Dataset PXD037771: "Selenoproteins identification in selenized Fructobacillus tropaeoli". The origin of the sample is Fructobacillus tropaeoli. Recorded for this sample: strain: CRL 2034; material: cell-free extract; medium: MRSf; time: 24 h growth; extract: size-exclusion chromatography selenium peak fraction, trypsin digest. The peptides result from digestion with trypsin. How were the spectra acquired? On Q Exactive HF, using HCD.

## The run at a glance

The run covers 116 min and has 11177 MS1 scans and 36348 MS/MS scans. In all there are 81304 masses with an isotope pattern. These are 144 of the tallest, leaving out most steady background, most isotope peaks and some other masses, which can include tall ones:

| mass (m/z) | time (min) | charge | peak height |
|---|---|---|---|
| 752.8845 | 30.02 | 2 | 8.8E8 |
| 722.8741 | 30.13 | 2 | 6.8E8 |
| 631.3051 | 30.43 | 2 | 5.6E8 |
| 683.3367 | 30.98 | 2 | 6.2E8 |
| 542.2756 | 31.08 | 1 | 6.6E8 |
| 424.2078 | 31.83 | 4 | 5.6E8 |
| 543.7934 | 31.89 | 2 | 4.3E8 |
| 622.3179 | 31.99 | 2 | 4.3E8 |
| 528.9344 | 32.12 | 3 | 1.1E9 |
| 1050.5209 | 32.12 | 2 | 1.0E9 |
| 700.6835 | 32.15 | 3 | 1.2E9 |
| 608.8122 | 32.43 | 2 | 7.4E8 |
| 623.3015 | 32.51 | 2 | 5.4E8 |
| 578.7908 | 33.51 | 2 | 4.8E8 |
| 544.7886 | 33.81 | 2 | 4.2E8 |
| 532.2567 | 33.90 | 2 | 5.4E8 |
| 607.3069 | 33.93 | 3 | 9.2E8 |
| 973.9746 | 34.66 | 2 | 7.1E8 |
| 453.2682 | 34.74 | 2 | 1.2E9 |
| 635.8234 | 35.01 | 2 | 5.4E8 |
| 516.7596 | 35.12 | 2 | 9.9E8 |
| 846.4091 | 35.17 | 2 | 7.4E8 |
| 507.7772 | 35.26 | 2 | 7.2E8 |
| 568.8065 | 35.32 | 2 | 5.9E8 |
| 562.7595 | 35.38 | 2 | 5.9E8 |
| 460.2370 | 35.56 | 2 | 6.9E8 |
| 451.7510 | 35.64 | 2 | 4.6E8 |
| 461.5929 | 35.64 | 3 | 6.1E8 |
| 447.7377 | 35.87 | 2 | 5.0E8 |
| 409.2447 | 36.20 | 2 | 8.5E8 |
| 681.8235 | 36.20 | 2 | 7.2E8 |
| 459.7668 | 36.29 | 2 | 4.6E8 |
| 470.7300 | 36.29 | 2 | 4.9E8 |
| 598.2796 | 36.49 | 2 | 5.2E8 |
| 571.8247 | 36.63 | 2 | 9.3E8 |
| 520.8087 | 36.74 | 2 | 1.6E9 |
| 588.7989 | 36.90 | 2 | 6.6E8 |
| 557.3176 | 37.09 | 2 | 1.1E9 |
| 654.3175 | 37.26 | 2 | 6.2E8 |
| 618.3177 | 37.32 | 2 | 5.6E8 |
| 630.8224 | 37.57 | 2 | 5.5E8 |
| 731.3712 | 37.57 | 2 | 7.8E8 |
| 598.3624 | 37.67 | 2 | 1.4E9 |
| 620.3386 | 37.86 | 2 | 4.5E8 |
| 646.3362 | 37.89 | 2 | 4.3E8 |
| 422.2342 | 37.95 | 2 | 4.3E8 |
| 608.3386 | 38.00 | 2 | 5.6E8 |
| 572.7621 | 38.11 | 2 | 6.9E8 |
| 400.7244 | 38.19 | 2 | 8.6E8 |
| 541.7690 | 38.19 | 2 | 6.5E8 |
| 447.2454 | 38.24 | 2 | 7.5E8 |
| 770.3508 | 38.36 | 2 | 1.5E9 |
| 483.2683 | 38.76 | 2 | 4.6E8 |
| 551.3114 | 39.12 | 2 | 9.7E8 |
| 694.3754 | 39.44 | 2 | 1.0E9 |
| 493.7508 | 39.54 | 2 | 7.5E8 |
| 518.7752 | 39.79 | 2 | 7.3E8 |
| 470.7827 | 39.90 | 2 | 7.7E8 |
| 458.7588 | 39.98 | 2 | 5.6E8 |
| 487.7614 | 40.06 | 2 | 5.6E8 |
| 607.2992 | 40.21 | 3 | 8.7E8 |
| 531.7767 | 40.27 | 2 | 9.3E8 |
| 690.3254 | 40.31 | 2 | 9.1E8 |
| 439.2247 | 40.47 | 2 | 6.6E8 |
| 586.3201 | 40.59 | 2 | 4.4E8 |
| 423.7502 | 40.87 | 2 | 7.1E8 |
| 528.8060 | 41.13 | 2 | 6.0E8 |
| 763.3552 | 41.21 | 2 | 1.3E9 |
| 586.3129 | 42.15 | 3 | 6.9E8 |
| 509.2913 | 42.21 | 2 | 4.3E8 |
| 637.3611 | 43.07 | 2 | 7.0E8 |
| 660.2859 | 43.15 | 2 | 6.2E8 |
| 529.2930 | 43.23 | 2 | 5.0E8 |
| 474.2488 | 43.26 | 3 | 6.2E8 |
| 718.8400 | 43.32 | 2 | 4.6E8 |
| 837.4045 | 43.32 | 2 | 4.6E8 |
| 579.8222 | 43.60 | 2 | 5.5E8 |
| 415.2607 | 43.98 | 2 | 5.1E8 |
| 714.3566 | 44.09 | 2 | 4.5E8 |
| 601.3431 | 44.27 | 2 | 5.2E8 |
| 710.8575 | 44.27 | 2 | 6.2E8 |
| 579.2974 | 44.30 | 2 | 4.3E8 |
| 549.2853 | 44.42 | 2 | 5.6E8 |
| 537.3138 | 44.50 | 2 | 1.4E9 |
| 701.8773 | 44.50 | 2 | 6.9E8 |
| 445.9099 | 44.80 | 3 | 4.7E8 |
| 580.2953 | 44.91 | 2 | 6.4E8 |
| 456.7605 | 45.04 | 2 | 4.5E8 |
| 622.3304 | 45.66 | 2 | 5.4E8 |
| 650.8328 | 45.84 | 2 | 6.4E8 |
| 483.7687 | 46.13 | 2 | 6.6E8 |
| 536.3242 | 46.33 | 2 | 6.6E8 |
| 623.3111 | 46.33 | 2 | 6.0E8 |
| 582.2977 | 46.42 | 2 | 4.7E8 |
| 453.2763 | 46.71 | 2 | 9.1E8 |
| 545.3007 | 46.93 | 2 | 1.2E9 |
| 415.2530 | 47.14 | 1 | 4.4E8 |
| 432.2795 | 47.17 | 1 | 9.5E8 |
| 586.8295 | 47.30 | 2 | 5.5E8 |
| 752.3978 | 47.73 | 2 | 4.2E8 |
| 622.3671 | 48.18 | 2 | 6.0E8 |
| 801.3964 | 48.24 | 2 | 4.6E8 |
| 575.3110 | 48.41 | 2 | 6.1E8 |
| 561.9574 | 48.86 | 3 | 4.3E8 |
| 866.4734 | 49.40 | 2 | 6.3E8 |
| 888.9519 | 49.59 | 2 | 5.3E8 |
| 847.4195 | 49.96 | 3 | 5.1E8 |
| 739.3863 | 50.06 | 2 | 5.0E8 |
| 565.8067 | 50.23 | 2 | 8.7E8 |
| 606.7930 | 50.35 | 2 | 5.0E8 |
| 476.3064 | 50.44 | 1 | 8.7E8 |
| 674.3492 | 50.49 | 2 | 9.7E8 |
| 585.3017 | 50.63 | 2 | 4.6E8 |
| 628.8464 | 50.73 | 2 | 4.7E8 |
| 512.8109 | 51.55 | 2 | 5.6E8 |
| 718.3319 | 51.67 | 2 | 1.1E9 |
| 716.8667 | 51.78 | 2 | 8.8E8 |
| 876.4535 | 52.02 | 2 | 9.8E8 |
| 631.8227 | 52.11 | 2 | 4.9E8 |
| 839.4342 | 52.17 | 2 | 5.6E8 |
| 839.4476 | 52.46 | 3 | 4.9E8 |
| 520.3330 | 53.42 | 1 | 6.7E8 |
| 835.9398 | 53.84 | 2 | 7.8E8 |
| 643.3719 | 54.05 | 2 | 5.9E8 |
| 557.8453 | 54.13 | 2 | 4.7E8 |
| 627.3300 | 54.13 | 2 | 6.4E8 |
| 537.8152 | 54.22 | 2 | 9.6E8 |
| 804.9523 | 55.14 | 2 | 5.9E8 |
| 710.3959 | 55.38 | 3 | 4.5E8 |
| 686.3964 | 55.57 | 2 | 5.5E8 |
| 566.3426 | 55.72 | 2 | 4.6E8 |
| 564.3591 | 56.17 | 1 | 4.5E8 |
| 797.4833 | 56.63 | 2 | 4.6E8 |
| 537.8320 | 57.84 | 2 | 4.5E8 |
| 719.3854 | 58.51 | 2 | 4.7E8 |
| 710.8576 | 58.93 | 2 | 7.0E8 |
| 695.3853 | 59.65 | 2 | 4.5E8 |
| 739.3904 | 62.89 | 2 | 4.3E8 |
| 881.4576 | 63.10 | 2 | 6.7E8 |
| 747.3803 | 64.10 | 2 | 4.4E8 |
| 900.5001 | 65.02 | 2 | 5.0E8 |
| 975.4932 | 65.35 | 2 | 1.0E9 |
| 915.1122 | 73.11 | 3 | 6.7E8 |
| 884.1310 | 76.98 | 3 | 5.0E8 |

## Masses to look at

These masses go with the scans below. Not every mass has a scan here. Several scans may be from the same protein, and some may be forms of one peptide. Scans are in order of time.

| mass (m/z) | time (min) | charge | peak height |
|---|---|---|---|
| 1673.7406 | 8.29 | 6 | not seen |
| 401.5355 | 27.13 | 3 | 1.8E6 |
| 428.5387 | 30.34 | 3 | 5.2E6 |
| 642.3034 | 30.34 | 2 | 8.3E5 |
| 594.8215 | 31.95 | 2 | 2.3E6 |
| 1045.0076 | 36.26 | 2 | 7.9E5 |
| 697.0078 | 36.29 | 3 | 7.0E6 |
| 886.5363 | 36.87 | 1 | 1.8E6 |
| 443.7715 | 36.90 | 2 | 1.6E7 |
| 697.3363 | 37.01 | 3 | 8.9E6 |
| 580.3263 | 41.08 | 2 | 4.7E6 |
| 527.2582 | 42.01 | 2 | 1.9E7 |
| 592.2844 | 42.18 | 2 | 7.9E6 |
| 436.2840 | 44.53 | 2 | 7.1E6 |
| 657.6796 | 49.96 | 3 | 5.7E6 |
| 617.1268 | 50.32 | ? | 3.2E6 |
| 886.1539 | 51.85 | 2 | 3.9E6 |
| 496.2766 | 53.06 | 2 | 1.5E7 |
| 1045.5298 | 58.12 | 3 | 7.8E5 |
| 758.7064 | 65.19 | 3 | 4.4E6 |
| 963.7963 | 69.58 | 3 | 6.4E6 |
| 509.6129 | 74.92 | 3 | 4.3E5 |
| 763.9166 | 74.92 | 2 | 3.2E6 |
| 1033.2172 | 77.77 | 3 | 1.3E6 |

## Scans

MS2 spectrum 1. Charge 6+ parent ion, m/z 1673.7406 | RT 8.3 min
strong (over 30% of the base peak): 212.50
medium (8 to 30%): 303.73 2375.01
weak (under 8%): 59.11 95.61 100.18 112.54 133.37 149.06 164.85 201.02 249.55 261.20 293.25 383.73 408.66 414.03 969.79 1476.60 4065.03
Interpretation: no peptide assigned

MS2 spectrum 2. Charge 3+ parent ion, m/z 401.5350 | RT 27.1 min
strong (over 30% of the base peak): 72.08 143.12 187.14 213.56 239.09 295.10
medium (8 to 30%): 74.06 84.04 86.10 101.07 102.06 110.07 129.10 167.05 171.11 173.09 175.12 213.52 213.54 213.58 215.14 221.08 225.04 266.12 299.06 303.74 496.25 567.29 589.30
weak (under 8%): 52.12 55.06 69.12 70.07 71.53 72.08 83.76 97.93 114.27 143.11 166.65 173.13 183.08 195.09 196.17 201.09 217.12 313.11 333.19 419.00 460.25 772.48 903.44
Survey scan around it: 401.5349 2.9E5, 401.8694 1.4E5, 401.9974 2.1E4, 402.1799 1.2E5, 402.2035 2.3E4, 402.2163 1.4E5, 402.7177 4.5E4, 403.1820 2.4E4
Interpretation: AVEAAGHAYASR
Assignment confidence: 99%
Matched peaks: y1 175.12, y3 333.19, y4 496.25, y5 567.29, y9 903.44, b2 171.11, a2 143.12, internal AGH 266.12, V immonium 72.08, E-H2O immonium 84.04, E immonium 102.06, H immonium 110.07

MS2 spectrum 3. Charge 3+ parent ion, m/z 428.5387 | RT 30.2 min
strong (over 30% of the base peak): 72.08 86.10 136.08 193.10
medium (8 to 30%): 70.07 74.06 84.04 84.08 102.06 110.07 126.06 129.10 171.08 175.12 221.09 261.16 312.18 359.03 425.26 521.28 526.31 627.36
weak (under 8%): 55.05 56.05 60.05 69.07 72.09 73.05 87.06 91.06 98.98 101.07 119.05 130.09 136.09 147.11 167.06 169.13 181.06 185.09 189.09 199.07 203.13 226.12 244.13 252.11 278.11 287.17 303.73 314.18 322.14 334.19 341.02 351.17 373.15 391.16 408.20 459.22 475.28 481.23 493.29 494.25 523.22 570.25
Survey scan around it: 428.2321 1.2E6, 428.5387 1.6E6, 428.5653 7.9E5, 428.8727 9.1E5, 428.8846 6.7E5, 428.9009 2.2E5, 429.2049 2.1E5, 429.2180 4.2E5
Interpretation: ESGYGYTTIHR
Assignment confidence: 99%
Matched peaks: y1 175.12, y2 312.18, y3 425.26, y4 526.31, y5 627.36, y5^2 314.18, b2-H2O 199.07, a1 102.06, a2 189.09, internal GYG 278.11, S immonium 60.05, T immonium 74.06, E-H2O immonium 84.04, L/I immonium 86.10, H immonium 110.07, Y immonium 136.08

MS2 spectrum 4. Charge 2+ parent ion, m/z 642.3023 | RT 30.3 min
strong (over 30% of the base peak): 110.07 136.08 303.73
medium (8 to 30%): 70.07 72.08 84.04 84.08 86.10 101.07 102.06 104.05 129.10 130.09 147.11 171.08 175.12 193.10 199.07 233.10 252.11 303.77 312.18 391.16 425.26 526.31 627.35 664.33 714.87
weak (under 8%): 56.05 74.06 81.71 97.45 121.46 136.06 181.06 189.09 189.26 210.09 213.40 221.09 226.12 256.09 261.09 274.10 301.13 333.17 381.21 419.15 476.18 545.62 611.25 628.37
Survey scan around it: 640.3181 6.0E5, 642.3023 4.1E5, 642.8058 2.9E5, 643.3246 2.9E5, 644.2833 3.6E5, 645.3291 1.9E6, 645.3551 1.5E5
The same neutral mass as scan 3, at another charge and at about the same time. The peaks in common include scan 3's y1, y2, y3, y4 and y5.
Interpretation: ESGYGYTTIHR
Assignment confidence: 99%
Matched peaks: y1 175.12, y2 312.18, y3 425.26, y4 526.31, y5 627.35, b3 274.10, b2-H2O 199.07, b3-H2O 256.09, b4-H2O 419.15, b5-H2O 476.18, a1 102.06, a2 189.09, internal GY-CO 193.10, internal GY 221.09, T immonium 74.06, E-H2O immonium 84.04, L/I immonium 86.10, H immonium 110.07, Y immonium 136.08

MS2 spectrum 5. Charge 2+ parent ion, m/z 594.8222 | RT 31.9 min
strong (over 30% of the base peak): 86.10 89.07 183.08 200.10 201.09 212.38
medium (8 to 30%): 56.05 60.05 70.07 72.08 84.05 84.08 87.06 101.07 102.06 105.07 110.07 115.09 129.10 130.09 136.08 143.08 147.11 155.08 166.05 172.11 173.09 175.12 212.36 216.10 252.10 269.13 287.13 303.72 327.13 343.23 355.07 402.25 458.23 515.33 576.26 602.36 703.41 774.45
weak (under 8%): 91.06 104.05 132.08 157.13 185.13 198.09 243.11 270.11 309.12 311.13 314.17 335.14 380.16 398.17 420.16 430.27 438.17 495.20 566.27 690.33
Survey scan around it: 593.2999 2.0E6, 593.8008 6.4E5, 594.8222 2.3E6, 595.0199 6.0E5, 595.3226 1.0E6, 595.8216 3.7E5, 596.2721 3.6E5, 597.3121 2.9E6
Interpretation: AQSQATSLNIR
Assignment confidence: 99%
Matched peaks: y1 175.12, y3 402.25, y4 515.33, y5 602.36, y6 703.41, y7 774.45, b2 200.10, b3 287.13, b2-NH3 183.08, b3-H2O 269.13, b3-NH3 270.11, b4-NH3 398.17, a2 172.11, S immonium 60.05, Q-NH3 immonium 84.05, L/I immonium 86.10, N immonium 87.06, Q immonium 101.07

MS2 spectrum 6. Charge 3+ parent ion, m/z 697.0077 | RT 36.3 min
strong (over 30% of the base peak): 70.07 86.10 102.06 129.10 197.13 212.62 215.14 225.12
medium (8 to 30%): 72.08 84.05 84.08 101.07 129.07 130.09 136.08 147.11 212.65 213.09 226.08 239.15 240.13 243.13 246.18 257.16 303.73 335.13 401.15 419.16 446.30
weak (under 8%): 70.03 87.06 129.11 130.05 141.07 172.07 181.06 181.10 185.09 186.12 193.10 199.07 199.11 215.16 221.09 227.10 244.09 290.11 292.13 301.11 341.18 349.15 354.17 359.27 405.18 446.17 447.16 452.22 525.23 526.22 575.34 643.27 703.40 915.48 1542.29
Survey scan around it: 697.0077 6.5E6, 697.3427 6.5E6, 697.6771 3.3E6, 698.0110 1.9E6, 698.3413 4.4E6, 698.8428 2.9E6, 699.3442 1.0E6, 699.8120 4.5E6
Interpretation: ELENGYQKPDPDQESLVK
Assignment confidence: 90%
Matched peaks: y1 147.11, y2 246.18, y3 359.27, y4 446.30, y5 575.34, y6 703.40, y8 915.48, b2 243.13, y1-H2O 129.10, y1-NH3 130.09, b2-H2O 225.12, b3-H2O 354.17, b5-H2O 525.23, b5-NH3 526.22, a1 102.06, a2 215.14, internal NG 172.07, internal PD-CO 185.09, internal GY-CO 193.10, internal PD 213.09, internal GY 221.09, internal EN-H2O 226.08, internal EN 244.09, internal QK 257.16, internal YQ 292.13, internal ENG 301.11, internal NGY 335.13, internal KPD 341.18, internal GYQ 349.15, P immonium 70.07, V immonium 72.08, E-H2O immonium 84.05, K-NH3 immonium 84.08, L/I immonium 86.10, N immonium 87.06, Q immonium 101.07, Y immonium 136.08

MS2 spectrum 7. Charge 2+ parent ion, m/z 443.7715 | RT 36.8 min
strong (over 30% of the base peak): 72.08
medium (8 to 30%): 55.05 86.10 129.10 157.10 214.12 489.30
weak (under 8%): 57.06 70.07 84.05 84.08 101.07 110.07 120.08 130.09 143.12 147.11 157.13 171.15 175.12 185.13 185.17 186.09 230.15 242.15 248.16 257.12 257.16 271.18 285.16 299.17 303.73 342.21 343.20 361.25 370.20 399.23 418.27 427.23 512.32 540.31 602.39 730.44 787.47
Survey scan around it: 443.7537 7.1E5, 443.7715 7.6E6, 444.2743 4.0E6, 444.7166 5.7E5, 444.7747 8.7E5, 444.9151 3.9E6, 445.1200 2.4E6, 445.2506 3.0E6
Interpretation: VGGAIAGLTK
Assignment confidence: 99%
Matched peaks: y1 147.11, y2 248.16, y3 361.25, y4 418.27, y5 489.30, y6 602.39, y8 730.44, y9 787.47, b2 157.10, b3 214.12, b4 285.16, y1-NH3 130.09, y2-H2O 230.15, a2 129.10, a4 257.16, internal AI-CO 157.13, internal AI 185.13, internal GGA 186.09, internal GAI 242.15, internal GGAI 299.17, internal AGLT 343.20, V immonium 72.08, K-NH3 immonium 84.08, L/I immonium 86.10

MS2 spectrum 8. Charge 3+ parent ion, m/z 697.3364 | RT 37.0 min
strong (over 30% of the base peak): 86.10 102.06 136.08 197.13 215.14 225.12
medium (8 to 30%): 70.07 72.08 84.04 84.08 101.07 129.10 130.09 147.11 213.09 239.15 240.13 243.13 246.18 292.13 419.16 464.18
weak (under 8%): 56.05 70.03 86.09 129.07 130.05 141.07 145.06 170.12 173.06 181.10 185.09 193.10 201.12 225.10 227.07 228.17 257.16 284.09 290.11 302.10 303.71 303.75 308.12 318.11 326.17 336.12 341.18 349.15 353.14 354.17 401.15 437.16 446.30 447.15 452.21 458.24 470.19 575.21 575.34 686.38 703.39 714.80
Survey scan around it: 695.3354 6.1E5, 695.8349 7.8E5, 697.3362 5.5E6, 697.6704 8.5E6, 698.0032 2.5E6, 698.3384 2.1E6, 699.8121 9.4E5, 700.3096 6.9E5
Relative to scan 6, the neutral mass is about 0.99 Da heavier. Shared peaks include scan 6's b2, y1, y2, y4, y5 and y6.
Interpretation: ELEN(deam)GYQKPDPDQESLVK
Assignment confidence: 75%
Matched peaks: y1 147.11, y2 246.18, y4 446.30, y5 575.34, y6 703.39, y8^2 458.24, b2 243.13, y1-H2O 129.10, y1-NH3 130.09, y2-H2O 228.17, y6-NH3 686.38, b2-H2O 225.12, b3-H2O 354.17, a1 102.06, a2 215.14, internal N(deam)G-CO 145.06, internal N(deam)G 173.06, internal PD-CO 185.09, internal SL 201.12, internal PD 213.09, internal QK 257.16, internal EN(deam)G-H2O 284.09, internal YQ 292.13, internal EN(deam)G 302.10, internal N(deam)GY 336.12, internal KPD 341.18, internal GYQ 349.15, internal N(deam)GYQ 464.18, internal PDQE 470.19, P immonium 70.07, V immonium 72.08, E-H2O immonium 84.04, K-NH3 immonium 84.08, L/I immonium 86.10, Q immonium 101.07, Y immonium 136.08

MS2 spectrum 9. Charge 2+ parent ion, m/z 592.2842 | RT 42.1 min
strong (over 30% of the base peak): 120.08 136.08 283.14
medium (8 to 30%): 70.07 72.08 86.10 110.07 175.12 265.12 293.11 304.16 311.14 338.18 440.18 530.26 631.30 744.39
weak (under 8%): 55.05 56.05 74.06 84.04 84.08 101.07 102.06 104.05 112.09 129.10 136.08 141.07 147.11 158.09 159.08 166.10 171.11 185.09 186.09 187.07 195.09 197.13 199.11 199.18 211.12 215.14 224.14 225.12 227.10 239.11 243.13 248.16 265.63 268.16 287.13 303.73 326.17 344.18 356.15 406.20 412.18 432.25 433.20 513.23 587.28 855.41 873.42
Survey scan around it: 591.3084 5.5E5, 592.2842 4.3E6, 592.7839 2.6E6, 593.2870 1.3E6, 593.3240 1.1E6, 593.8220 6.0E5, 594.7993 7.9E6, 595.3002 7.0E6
Interpretation: FYELTPEER
Assignment confidence: 99%
Matched peaks: y1 175.12, y2 304.16, y3 433.20, y4 530.26, y4^2 265.63, y5 631.30, y6 744.39, y7 873.42, b2 311.14, b3 440.18, y1-NH3 158.09, y2-NH3 287.13, y4-NH3 513.23, y7-H2O 855.41, a2 283.14, a3 412.18, internal TP-CO 171.11, internal LT-H2O 197.13, internal TP 199.11, internal LT 215.14, internal EL-H2O 225.12, internal PE 227.10, internal EL 243.13, internal YE-CO 265.12, internal YE 293.11, internal ELT-H2O 326.17, internal ELT 344.18, internal PEE 356.15, internal YEL 406.20, P immonium 70.07, T immonium 74.06, E-H2O immonium 84.04, L/I immonium 86.10, E immonium 102.06, R-NH3 immonium 112.09, F immonium 120.08, Y immonium 136.08

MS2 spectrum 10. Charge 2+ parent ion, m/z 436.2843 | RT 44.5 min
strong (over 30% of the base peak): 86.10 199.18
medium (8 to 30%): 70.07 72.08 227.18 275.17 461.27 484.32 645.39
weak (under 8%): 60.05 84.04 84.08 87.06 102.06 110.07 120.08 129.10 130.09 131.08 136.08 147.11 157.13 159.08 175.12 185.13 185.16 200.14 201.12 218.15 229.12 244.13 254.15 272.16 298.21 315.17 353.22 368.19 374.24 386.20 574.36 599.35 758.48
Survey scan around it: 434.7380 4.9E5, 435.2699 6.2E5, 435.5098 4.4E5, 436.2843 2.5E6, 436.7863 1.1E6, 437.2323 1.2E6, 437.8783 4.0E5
Interpretation: LLAISVGAK
Assignment confidence: 99%
Matched peaks: y1 147.11, y2 218.15, y3 275.17, y4 374.24, y5 461.27, y6 574.36, y7 645.39, y8 758.48, b2 227.18, b3 298.21, y1-H2O 129.10, y1-NH3 130.09, y2-H2O 200.14, y2-NH3 201.12, a2 199.18, internal LA-CO 157.13, internal LA 185.13, internal SVG 244.13, internal AIS-H2O 254.15, internal AIS 272.16, internal SVGA 315.17, S immonium 60.05, V immonium 72.08, K-NH3 immonium 84.08, L/I immonium 86.10

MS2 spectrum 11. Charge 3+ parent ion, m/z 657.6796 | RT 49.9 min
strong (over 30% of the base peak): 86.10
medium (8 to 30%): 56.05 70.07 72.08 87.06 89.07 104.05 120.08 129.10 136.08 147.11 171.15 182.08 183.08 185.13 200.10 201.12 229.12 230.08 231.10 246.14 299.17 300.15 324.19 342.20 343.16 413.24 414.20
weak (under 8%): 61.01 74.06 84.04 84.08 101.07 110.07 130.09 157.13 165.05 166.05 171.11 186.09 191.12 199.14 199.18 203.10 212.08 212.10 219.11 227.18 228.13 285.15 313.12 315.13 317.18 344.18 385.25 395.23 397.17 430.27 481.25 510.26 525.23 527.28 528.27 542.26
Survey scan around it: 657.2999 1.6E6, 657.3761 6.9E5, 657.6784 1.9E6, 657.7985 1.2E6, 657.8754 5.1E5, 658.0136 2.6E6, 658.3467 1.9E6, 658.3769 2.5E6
Interpretation: AQDNLALLGNPTLDEMKK
Assignment confidence: 90%
Matched peaks: y1 147.11, y1^2 74.06, y8^2 481.25, b2 200.10, b3 315.13, b5 542.26, y1-H2O 129.10, y1-NH3 130.09, b2-NH3 183.08, b5-NH3 525.23, internal LGN 285.15, internal NLA 299.17, internal DNL 343.16, internal DNLA 414.20, P immonium 70.07, E-H2O immonium 84.04, K-NH3 immonium 84.08, L/I immonium 86.10, N immonium 87.06, Q immonium 101.07, M immonium 104.05

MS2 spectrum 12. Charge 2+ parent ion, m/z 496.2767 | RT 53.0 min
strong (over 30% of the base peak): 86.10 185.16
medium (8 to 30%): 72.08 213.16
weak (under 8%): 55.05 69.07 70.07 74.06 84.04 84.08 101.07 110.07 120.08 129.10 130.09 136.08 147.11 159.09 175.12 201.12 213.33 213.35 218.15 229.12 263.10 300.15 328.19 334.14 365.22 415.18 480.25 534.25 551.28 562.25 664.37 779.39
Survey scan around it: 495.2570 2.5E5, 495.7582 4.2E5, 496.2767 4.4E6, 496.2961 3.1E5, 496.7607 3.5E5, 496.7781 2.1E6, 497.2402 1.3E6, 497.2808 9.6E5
Interpretation: IVDLADFAK
Assignment confidence: 99%
Matched peaks: y1 147.11, y2 218.15, y3 365.22, y4 480.25, y5 551.28, y6 664.37, y7 779.39, b2 213.16, b3 328.19, y1-H2O 129.10, y1-NH3 130.09, y2-NH3 201.12, y5-NH3 534.25, a2 185.16, internal DL 229.12, internal DF 263.10, internal DLA 300.15, internal ADF 334.14, internal DLAD 415.18, V immonium 72.08, K-NH3 immonium 84.08, L/I immonium 86.10, F immonium 120.08

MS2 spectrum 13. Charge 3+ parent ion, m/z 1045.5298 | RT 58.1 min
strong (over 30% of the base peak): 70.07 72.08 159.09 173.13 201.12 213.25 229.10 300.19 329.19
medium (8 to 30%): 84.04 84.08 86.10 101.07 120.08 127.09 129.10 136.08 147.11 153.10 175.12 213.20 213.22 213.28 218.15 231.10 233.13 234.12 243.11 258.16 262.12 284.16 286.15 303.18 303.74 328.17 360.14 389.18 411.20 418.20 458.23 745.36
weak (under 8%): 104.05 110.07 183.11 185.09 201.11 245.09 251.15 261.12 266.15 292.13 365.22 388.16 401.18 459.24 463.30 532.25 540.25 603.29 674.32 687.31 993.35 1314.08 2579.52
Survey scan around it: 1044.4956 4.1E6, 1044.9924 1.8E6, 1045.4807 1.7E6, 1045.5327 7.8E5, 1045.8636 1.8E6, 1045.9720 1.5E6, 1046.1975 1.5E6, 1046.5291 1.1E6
Interpretation: HLVLDNQPYQVPMVTEEPSVIAAANN(deam)GAR
Assignment confidence: 80%
Matched peaks: y1 175.12, y3 303.18, y4 418.20, y5 532.25, y6 603.29, y7 674.32, y8 745.36, b2 251.15, b4 463.30, b8^2 459.24, y3-NH3 286.15, y4-NH3 401.18, internal PSV-H2O 266.15, internal PSV 284.16, internal SVI 300.19, internal VPM 328.17, internal TEE 360.14, internal QPY 389.18, internal PMVTEE 687.31, P immonium 70.07, V immonium 72.08, E-H2O immonium 84.04, L/I immonium 86.10, Q immonium 101.07, M immonium 104.05, H immonium 110.07, Y immonium 136.08

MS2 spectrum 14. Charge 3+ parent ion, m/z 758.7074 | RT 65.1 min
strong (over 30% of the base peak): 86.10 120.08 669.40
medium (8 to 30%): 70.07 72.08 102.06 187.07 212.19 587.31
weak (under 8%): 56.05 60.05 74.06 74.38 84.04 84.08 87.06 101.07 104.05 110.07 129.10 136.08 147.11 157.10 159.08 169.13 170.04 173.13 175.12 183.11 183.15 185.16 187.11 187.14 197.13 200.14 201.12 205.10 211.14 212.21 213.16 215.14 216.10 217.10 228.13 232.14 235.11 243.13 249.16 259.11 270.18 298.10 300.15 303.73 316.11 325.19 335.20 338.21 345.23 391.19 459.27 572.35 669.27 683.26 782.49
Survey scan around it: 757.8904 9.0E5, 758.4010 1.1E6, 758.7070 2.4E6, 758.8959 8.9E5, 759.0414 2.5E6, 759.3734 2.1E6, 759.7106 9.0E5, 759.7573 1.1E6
Interpretation: VSDDHEFLEGEFSLPLNLGR
Assignment confidence: 90%
Matched peaks: y1 175.12, y2 232.14, y3 345.23, y4 459.27, y5 572.35, y6 669.40, y6^2 335.20, y7 782.49, b2 187.11, b6 683.26, internal EG-CO 159.08, internal SL-CO 173.13, internal SL-H2O 183.11, internal LP-CO 183.15, internal EG 187.07, internal LN-CO 200.14, internal SL 201.12, internal LP 211.14, internal LE-CO 215.14, internal FS-H2O 217.10, internal LN 228.13, internal FS 235.11, internal LE 243.13, internal EGE-H2O 298.10, internal LEG 300.15, internal EGE 316.11, internal PLN 325.19, S immonium 60.05, P immonium 70.07, V immonium 72.08, E-H2O immonium 84.04, L/I immonium 86.10, N immonium 87.06, E immonium 102.06, H immonium 110.07, F immonium 120.08

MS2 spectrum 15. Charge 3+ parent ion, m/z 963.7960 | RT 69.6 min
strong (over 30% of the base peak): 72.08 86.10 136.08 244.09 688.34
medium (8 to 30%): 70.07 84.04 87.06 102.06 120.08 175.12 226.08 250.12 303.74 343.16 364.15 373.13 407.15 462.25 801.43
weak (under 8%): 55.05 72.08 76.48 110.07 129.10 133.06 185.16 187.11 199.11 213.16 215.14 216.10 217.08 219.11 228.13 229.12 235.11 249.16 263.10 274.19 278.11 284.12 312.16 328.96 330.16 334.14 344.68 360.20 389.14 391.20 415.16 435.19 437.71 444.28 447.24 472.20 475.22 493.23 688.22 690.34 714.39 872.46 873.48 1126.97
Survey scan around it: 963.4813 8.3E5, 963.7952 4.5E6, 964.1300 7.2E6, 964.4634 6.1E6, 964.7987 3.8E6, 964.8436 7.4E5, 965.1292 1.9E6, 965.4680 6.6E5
Interpretation: DQEVAHQDLVENYLTDFALPEGMVR
Assignment confidence: 90%
Matched peaks: y1 175.12, y2 274.19, y4 462.25, y6 688.34, y6^2 344.68, y7 801.43, y8 872.46, b2 244.09, b3 373.13, b4 472.20, b2-H2O 226.08, a2 216.10, internal LV-CO 185.16, internal LV 213.16, internal LT 215.14, internal TD 217.08, internal FA 219.11, internal EV 229.12, internal DF-CO 235.11, internal NY-CO 250.12, internal DF 263.10, internal NY 278.11, internal PEG 284.12, internal LTD-H2O 312.16, internal LTD 330.16, internal DFA 334.14, internal VEN 343.16, internal TDF 364.15, internal ENY-H2O 389.14, internal NYL 391.20, internal ENY 407.15, internal PEGM 415.16, internal TDFA 435.19, internal YLTD 493.23, P immonium 70.07, V immonium 72.08, E-H2O immonium 84.04, L/I immonium 86.10, N immonium 87.06, E immonium 102.06, H immonium 110.07, F immonium 120.08, Y immonium 136.08

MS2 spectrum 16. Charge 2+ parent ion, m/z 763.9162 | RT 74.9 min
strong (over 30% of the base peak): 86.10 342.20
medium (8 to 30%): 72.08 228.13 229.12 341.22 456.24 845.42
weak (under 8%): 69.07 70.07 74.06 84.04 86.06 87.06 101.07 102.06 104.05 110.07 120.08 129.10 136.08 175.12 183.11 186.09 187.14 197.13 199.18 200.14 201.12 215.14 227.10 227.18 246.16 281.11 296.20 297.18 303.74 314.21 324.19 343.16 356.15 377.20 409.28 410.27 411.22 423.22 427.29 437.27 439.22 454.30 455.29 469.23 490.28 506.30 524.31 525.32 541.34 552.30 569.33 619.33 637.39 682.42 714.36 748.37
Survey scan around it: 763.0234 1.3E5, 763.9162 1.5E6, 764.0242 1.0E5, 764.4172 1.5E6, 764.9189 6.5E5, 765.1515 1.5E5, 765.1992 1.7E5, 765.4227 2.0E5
Interpretation: LDLLNLPEELMAR
Assignment confidence: 99%
Matched peaks: y1 175.12, y2 246.16, y3 377.20, y4 490.28, y5 619.33, y6 748.37, y7 845.42, y7^2 423.22, b2 229.12, b3 342.20, b4 455.29, b5 569.33, b6 682.42, b3-H2O 324.19, b4-H2O 437.27, b5-NH3 552.30, a2 201.12, a3 314.21, a4 427.29, a5 541.34, internal LL-CO 199.18, internal LN-CO 200.14, internal PE 227.10, internal LL 227.18, internal LN 228.13, internal LLN 341.22, internal PEE 356.15, internal LLNL 454.30, internal DLLN 456.24, internal LPEE 469.23, P immonium 70.07, E-H2O immonium 84.04, L/I immonium 86.10, N immonium 87.06, E immonium 102.06, M immonium 104.05

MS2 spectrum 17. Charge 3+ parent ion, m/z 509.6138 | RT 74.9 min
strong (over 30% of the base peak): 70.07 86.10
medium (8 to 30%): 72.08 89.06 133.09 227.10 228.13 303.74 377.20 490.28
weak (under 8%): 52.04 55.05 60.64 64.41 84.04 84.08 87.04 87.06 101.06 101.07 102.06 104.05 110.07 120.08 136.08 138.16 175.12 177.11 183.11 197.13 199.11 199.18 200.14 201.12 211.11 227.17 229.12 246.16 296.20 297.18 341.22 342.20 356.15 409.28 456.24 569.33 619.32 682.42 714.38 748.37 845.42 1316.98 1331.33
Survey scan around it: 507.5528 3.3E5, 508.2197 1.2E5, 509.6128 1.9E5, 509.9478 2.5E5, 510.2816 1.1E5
Same neutral mass as scan 16, in a different charge state and at about the same time. Shared peaks include that scan's b6, y1, y2, y3, y4, y5, y6 and y7.
Interpretation: LDLLNLPEELMAR
Assignment confidence: 99%
Matched peaks: y1 175.12, y2 246.16, y3 377.20, y4 490.28, y5 619.32, y6 748.37, y7 845.42, b2 229.12, b3 342.20, b5 569.33, b6 682.42, b2-H2O 211.11, a2 201.12, internal PE-CO 199.11, internal LL-CO 199.18, internal LN-CO 200.14, internal PE 227.10, internal LL 227.17, internal LN 228.13, internal LLN 341.22, internal PEE 356.15, internal DLLN 456.24, P immonium 70.07, E-H2O immonium 84.04, L/I immonium 86.10, N immonium 87.06, E immonium 102.06, M immonium 104.05

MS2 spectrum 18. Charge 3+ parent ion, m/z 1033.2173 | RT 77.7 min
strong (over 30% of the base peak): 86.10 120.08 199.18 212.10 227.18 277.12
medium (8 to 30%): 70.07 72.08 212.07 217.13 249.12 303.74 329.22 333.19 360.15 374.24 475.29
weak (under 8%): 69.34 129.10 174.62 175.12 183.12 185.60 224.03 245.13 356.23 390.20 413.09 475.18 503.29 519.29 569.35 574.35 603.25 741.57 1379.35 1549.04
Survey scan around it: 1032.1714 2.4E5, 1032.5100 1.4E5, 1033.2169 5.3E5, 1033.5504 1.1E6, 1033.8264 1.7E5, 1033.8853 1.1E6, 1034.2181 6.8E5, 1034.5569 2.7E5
Interpretation: LIFEPFDDQILGAILTNAGHQSVVSVTGR
Assignment confidence: 60%
Matched peaks: y1 175.12, y3 333.19, y5 519.29, b2 227.18, b3 374.24, b4 503.29, b3-H2O 356.23, a2 199.18, a4 475.29, internal PF-CO 217.13, internal PF 245.13, internal FE-CO 249.12, internal FE 277.12, internal PFD 360.15, internal IFE 390.20, internal PFDD 475.18, P immonium 70.07, V immonium 72.08, L/I immonium 86.10, F immonium 120.08

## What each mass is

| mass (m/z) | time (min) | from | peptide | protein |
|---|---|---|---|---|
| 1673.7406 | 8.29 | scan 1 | unknown | - |
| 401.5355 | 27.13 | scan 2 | AVEAAGHAYASR | Hydroxymethylglutaryl-CoA reductase (HMG1) (A0ABM9MV35) |
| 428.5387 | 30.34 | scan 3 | ESGYGYTTIHR | Uncharacterized protein (A0A3F3HAY8) |
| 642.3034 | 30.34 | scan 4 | ESGYGYTTIHR | Uncharacterized protein (A0A3F3HAY8) |
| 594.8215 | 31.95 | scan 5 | AQSQATSLNIR | Uncharacterized protein (A0A3F3HAY8) |
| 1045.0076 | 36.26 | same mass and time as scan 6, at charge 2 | ELENGYQKPDPDQESLVK | Uncharacterized protein (A0A3F3HAY8) |
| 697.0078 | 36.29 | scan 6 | ELENGYQKPDPDQESLVK | Uncharacterized protein (A0A3F3HAY8) |
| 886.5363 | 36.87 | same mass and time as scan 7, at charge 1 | VGGAIAGLTK | Hydroxymethylglutaryl-CoA reductase (HMG1) (A0ABM9MV35) |
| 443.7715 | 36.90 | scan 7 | VGGAIAGLTK | Hydroxymethylglutaryl-CoA reductase (HMG1) (A0ABM9MV35) |
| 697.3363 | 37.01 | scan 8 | ELEN(deam)GYQKPDPDQESLVK (uncertain) | Uncharacterized protein (A0A3F3HAY8), if the peptide is right |
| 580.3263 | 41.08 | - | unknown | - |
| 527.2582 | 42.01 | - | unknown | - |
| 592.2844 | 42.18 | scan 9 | FYELTPEER | Hydroxymethylglutaryl-CoA reductase (HMG1) (A0ABM9MV35) |
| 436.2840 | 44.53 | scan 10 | LLAISVGAK | Hydroxymethylglutaryl-CoA reductase (HMG1) (A0ABM9MV35) |
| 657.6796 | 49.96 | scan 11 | AQDNLALLGNPTLDEMKK | Hydroxymethylglutaryl-CoA reductase (HMG1) (A0ABM9MV35) |
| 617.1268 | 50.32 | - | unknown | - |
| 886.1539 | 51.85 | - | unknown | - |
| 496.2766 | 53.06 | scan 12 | IVDLADFAK | Hydroxymethylglutaryl-CoA reductase (HMG1) (A0ABM9MV35) |
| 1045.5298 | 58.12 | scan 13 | HLVLDNQPYQVPMVTEEPSVIAAANN(deam)GAR (uncertain) | Hydroxymethylglutaryl-CoA reductase (HMG1) (A0ABM9MV35), if the peptide is right |
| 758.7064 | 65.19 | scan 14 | VSDDHEFLEGEFSLPLNLGR | Hydroxymethylglutaryl-CoA reductase (HMG1) (A0ABM9MV35) |
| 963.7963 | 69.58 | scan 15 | DQEVAHQDLVENYLTDFALPEGMVR | Hydroxymethylglutaryl-CoA reductase (HMG1) (A0ABM9MV35) |
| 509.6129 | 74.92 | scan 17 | LDLLNLPEELMAR | Hydroxymethylglutaryl-CoA reductase (HMG1) (A0ABM9MV35) |
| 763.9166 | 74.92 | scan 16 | LDLLNLPEELMAR | Hydroxymethylglutaryl-CoA reductase (HMG1) (A0ABM9MV35) |
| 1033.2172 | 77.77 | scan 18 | LIFEPFDDQILGAILTNAGHQSVVSVTGR (uncertain) | Hydroxymethylglutaryl-CoA reductase (HMG1) (A0ABM9MV35), if the peptide is right |

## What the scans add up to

- Scans 2, 7, 9, 10, 11, 12, 14, 15, 16 and 17: 9 peptides of Hydroxymethylglutaryl-CoA reductase (HMG1) (R53137_KAKDMLNK_00869, A0ABM9MV35). These scans cover residues 5-26, 30-54, 226-234, 264-275, 287-334 and 367-375 of its 412 residues. Scans 13 and 18 may belong here too.
- Scans 3, 4, 5 and 6: 3 peptides of Uncharacterized protein (FTRO_0080080, A0A3F3HAY8). These scans cover residues 23-33, 38-48 and 67-84 of its 93 residues. Scan 8 may belong here too.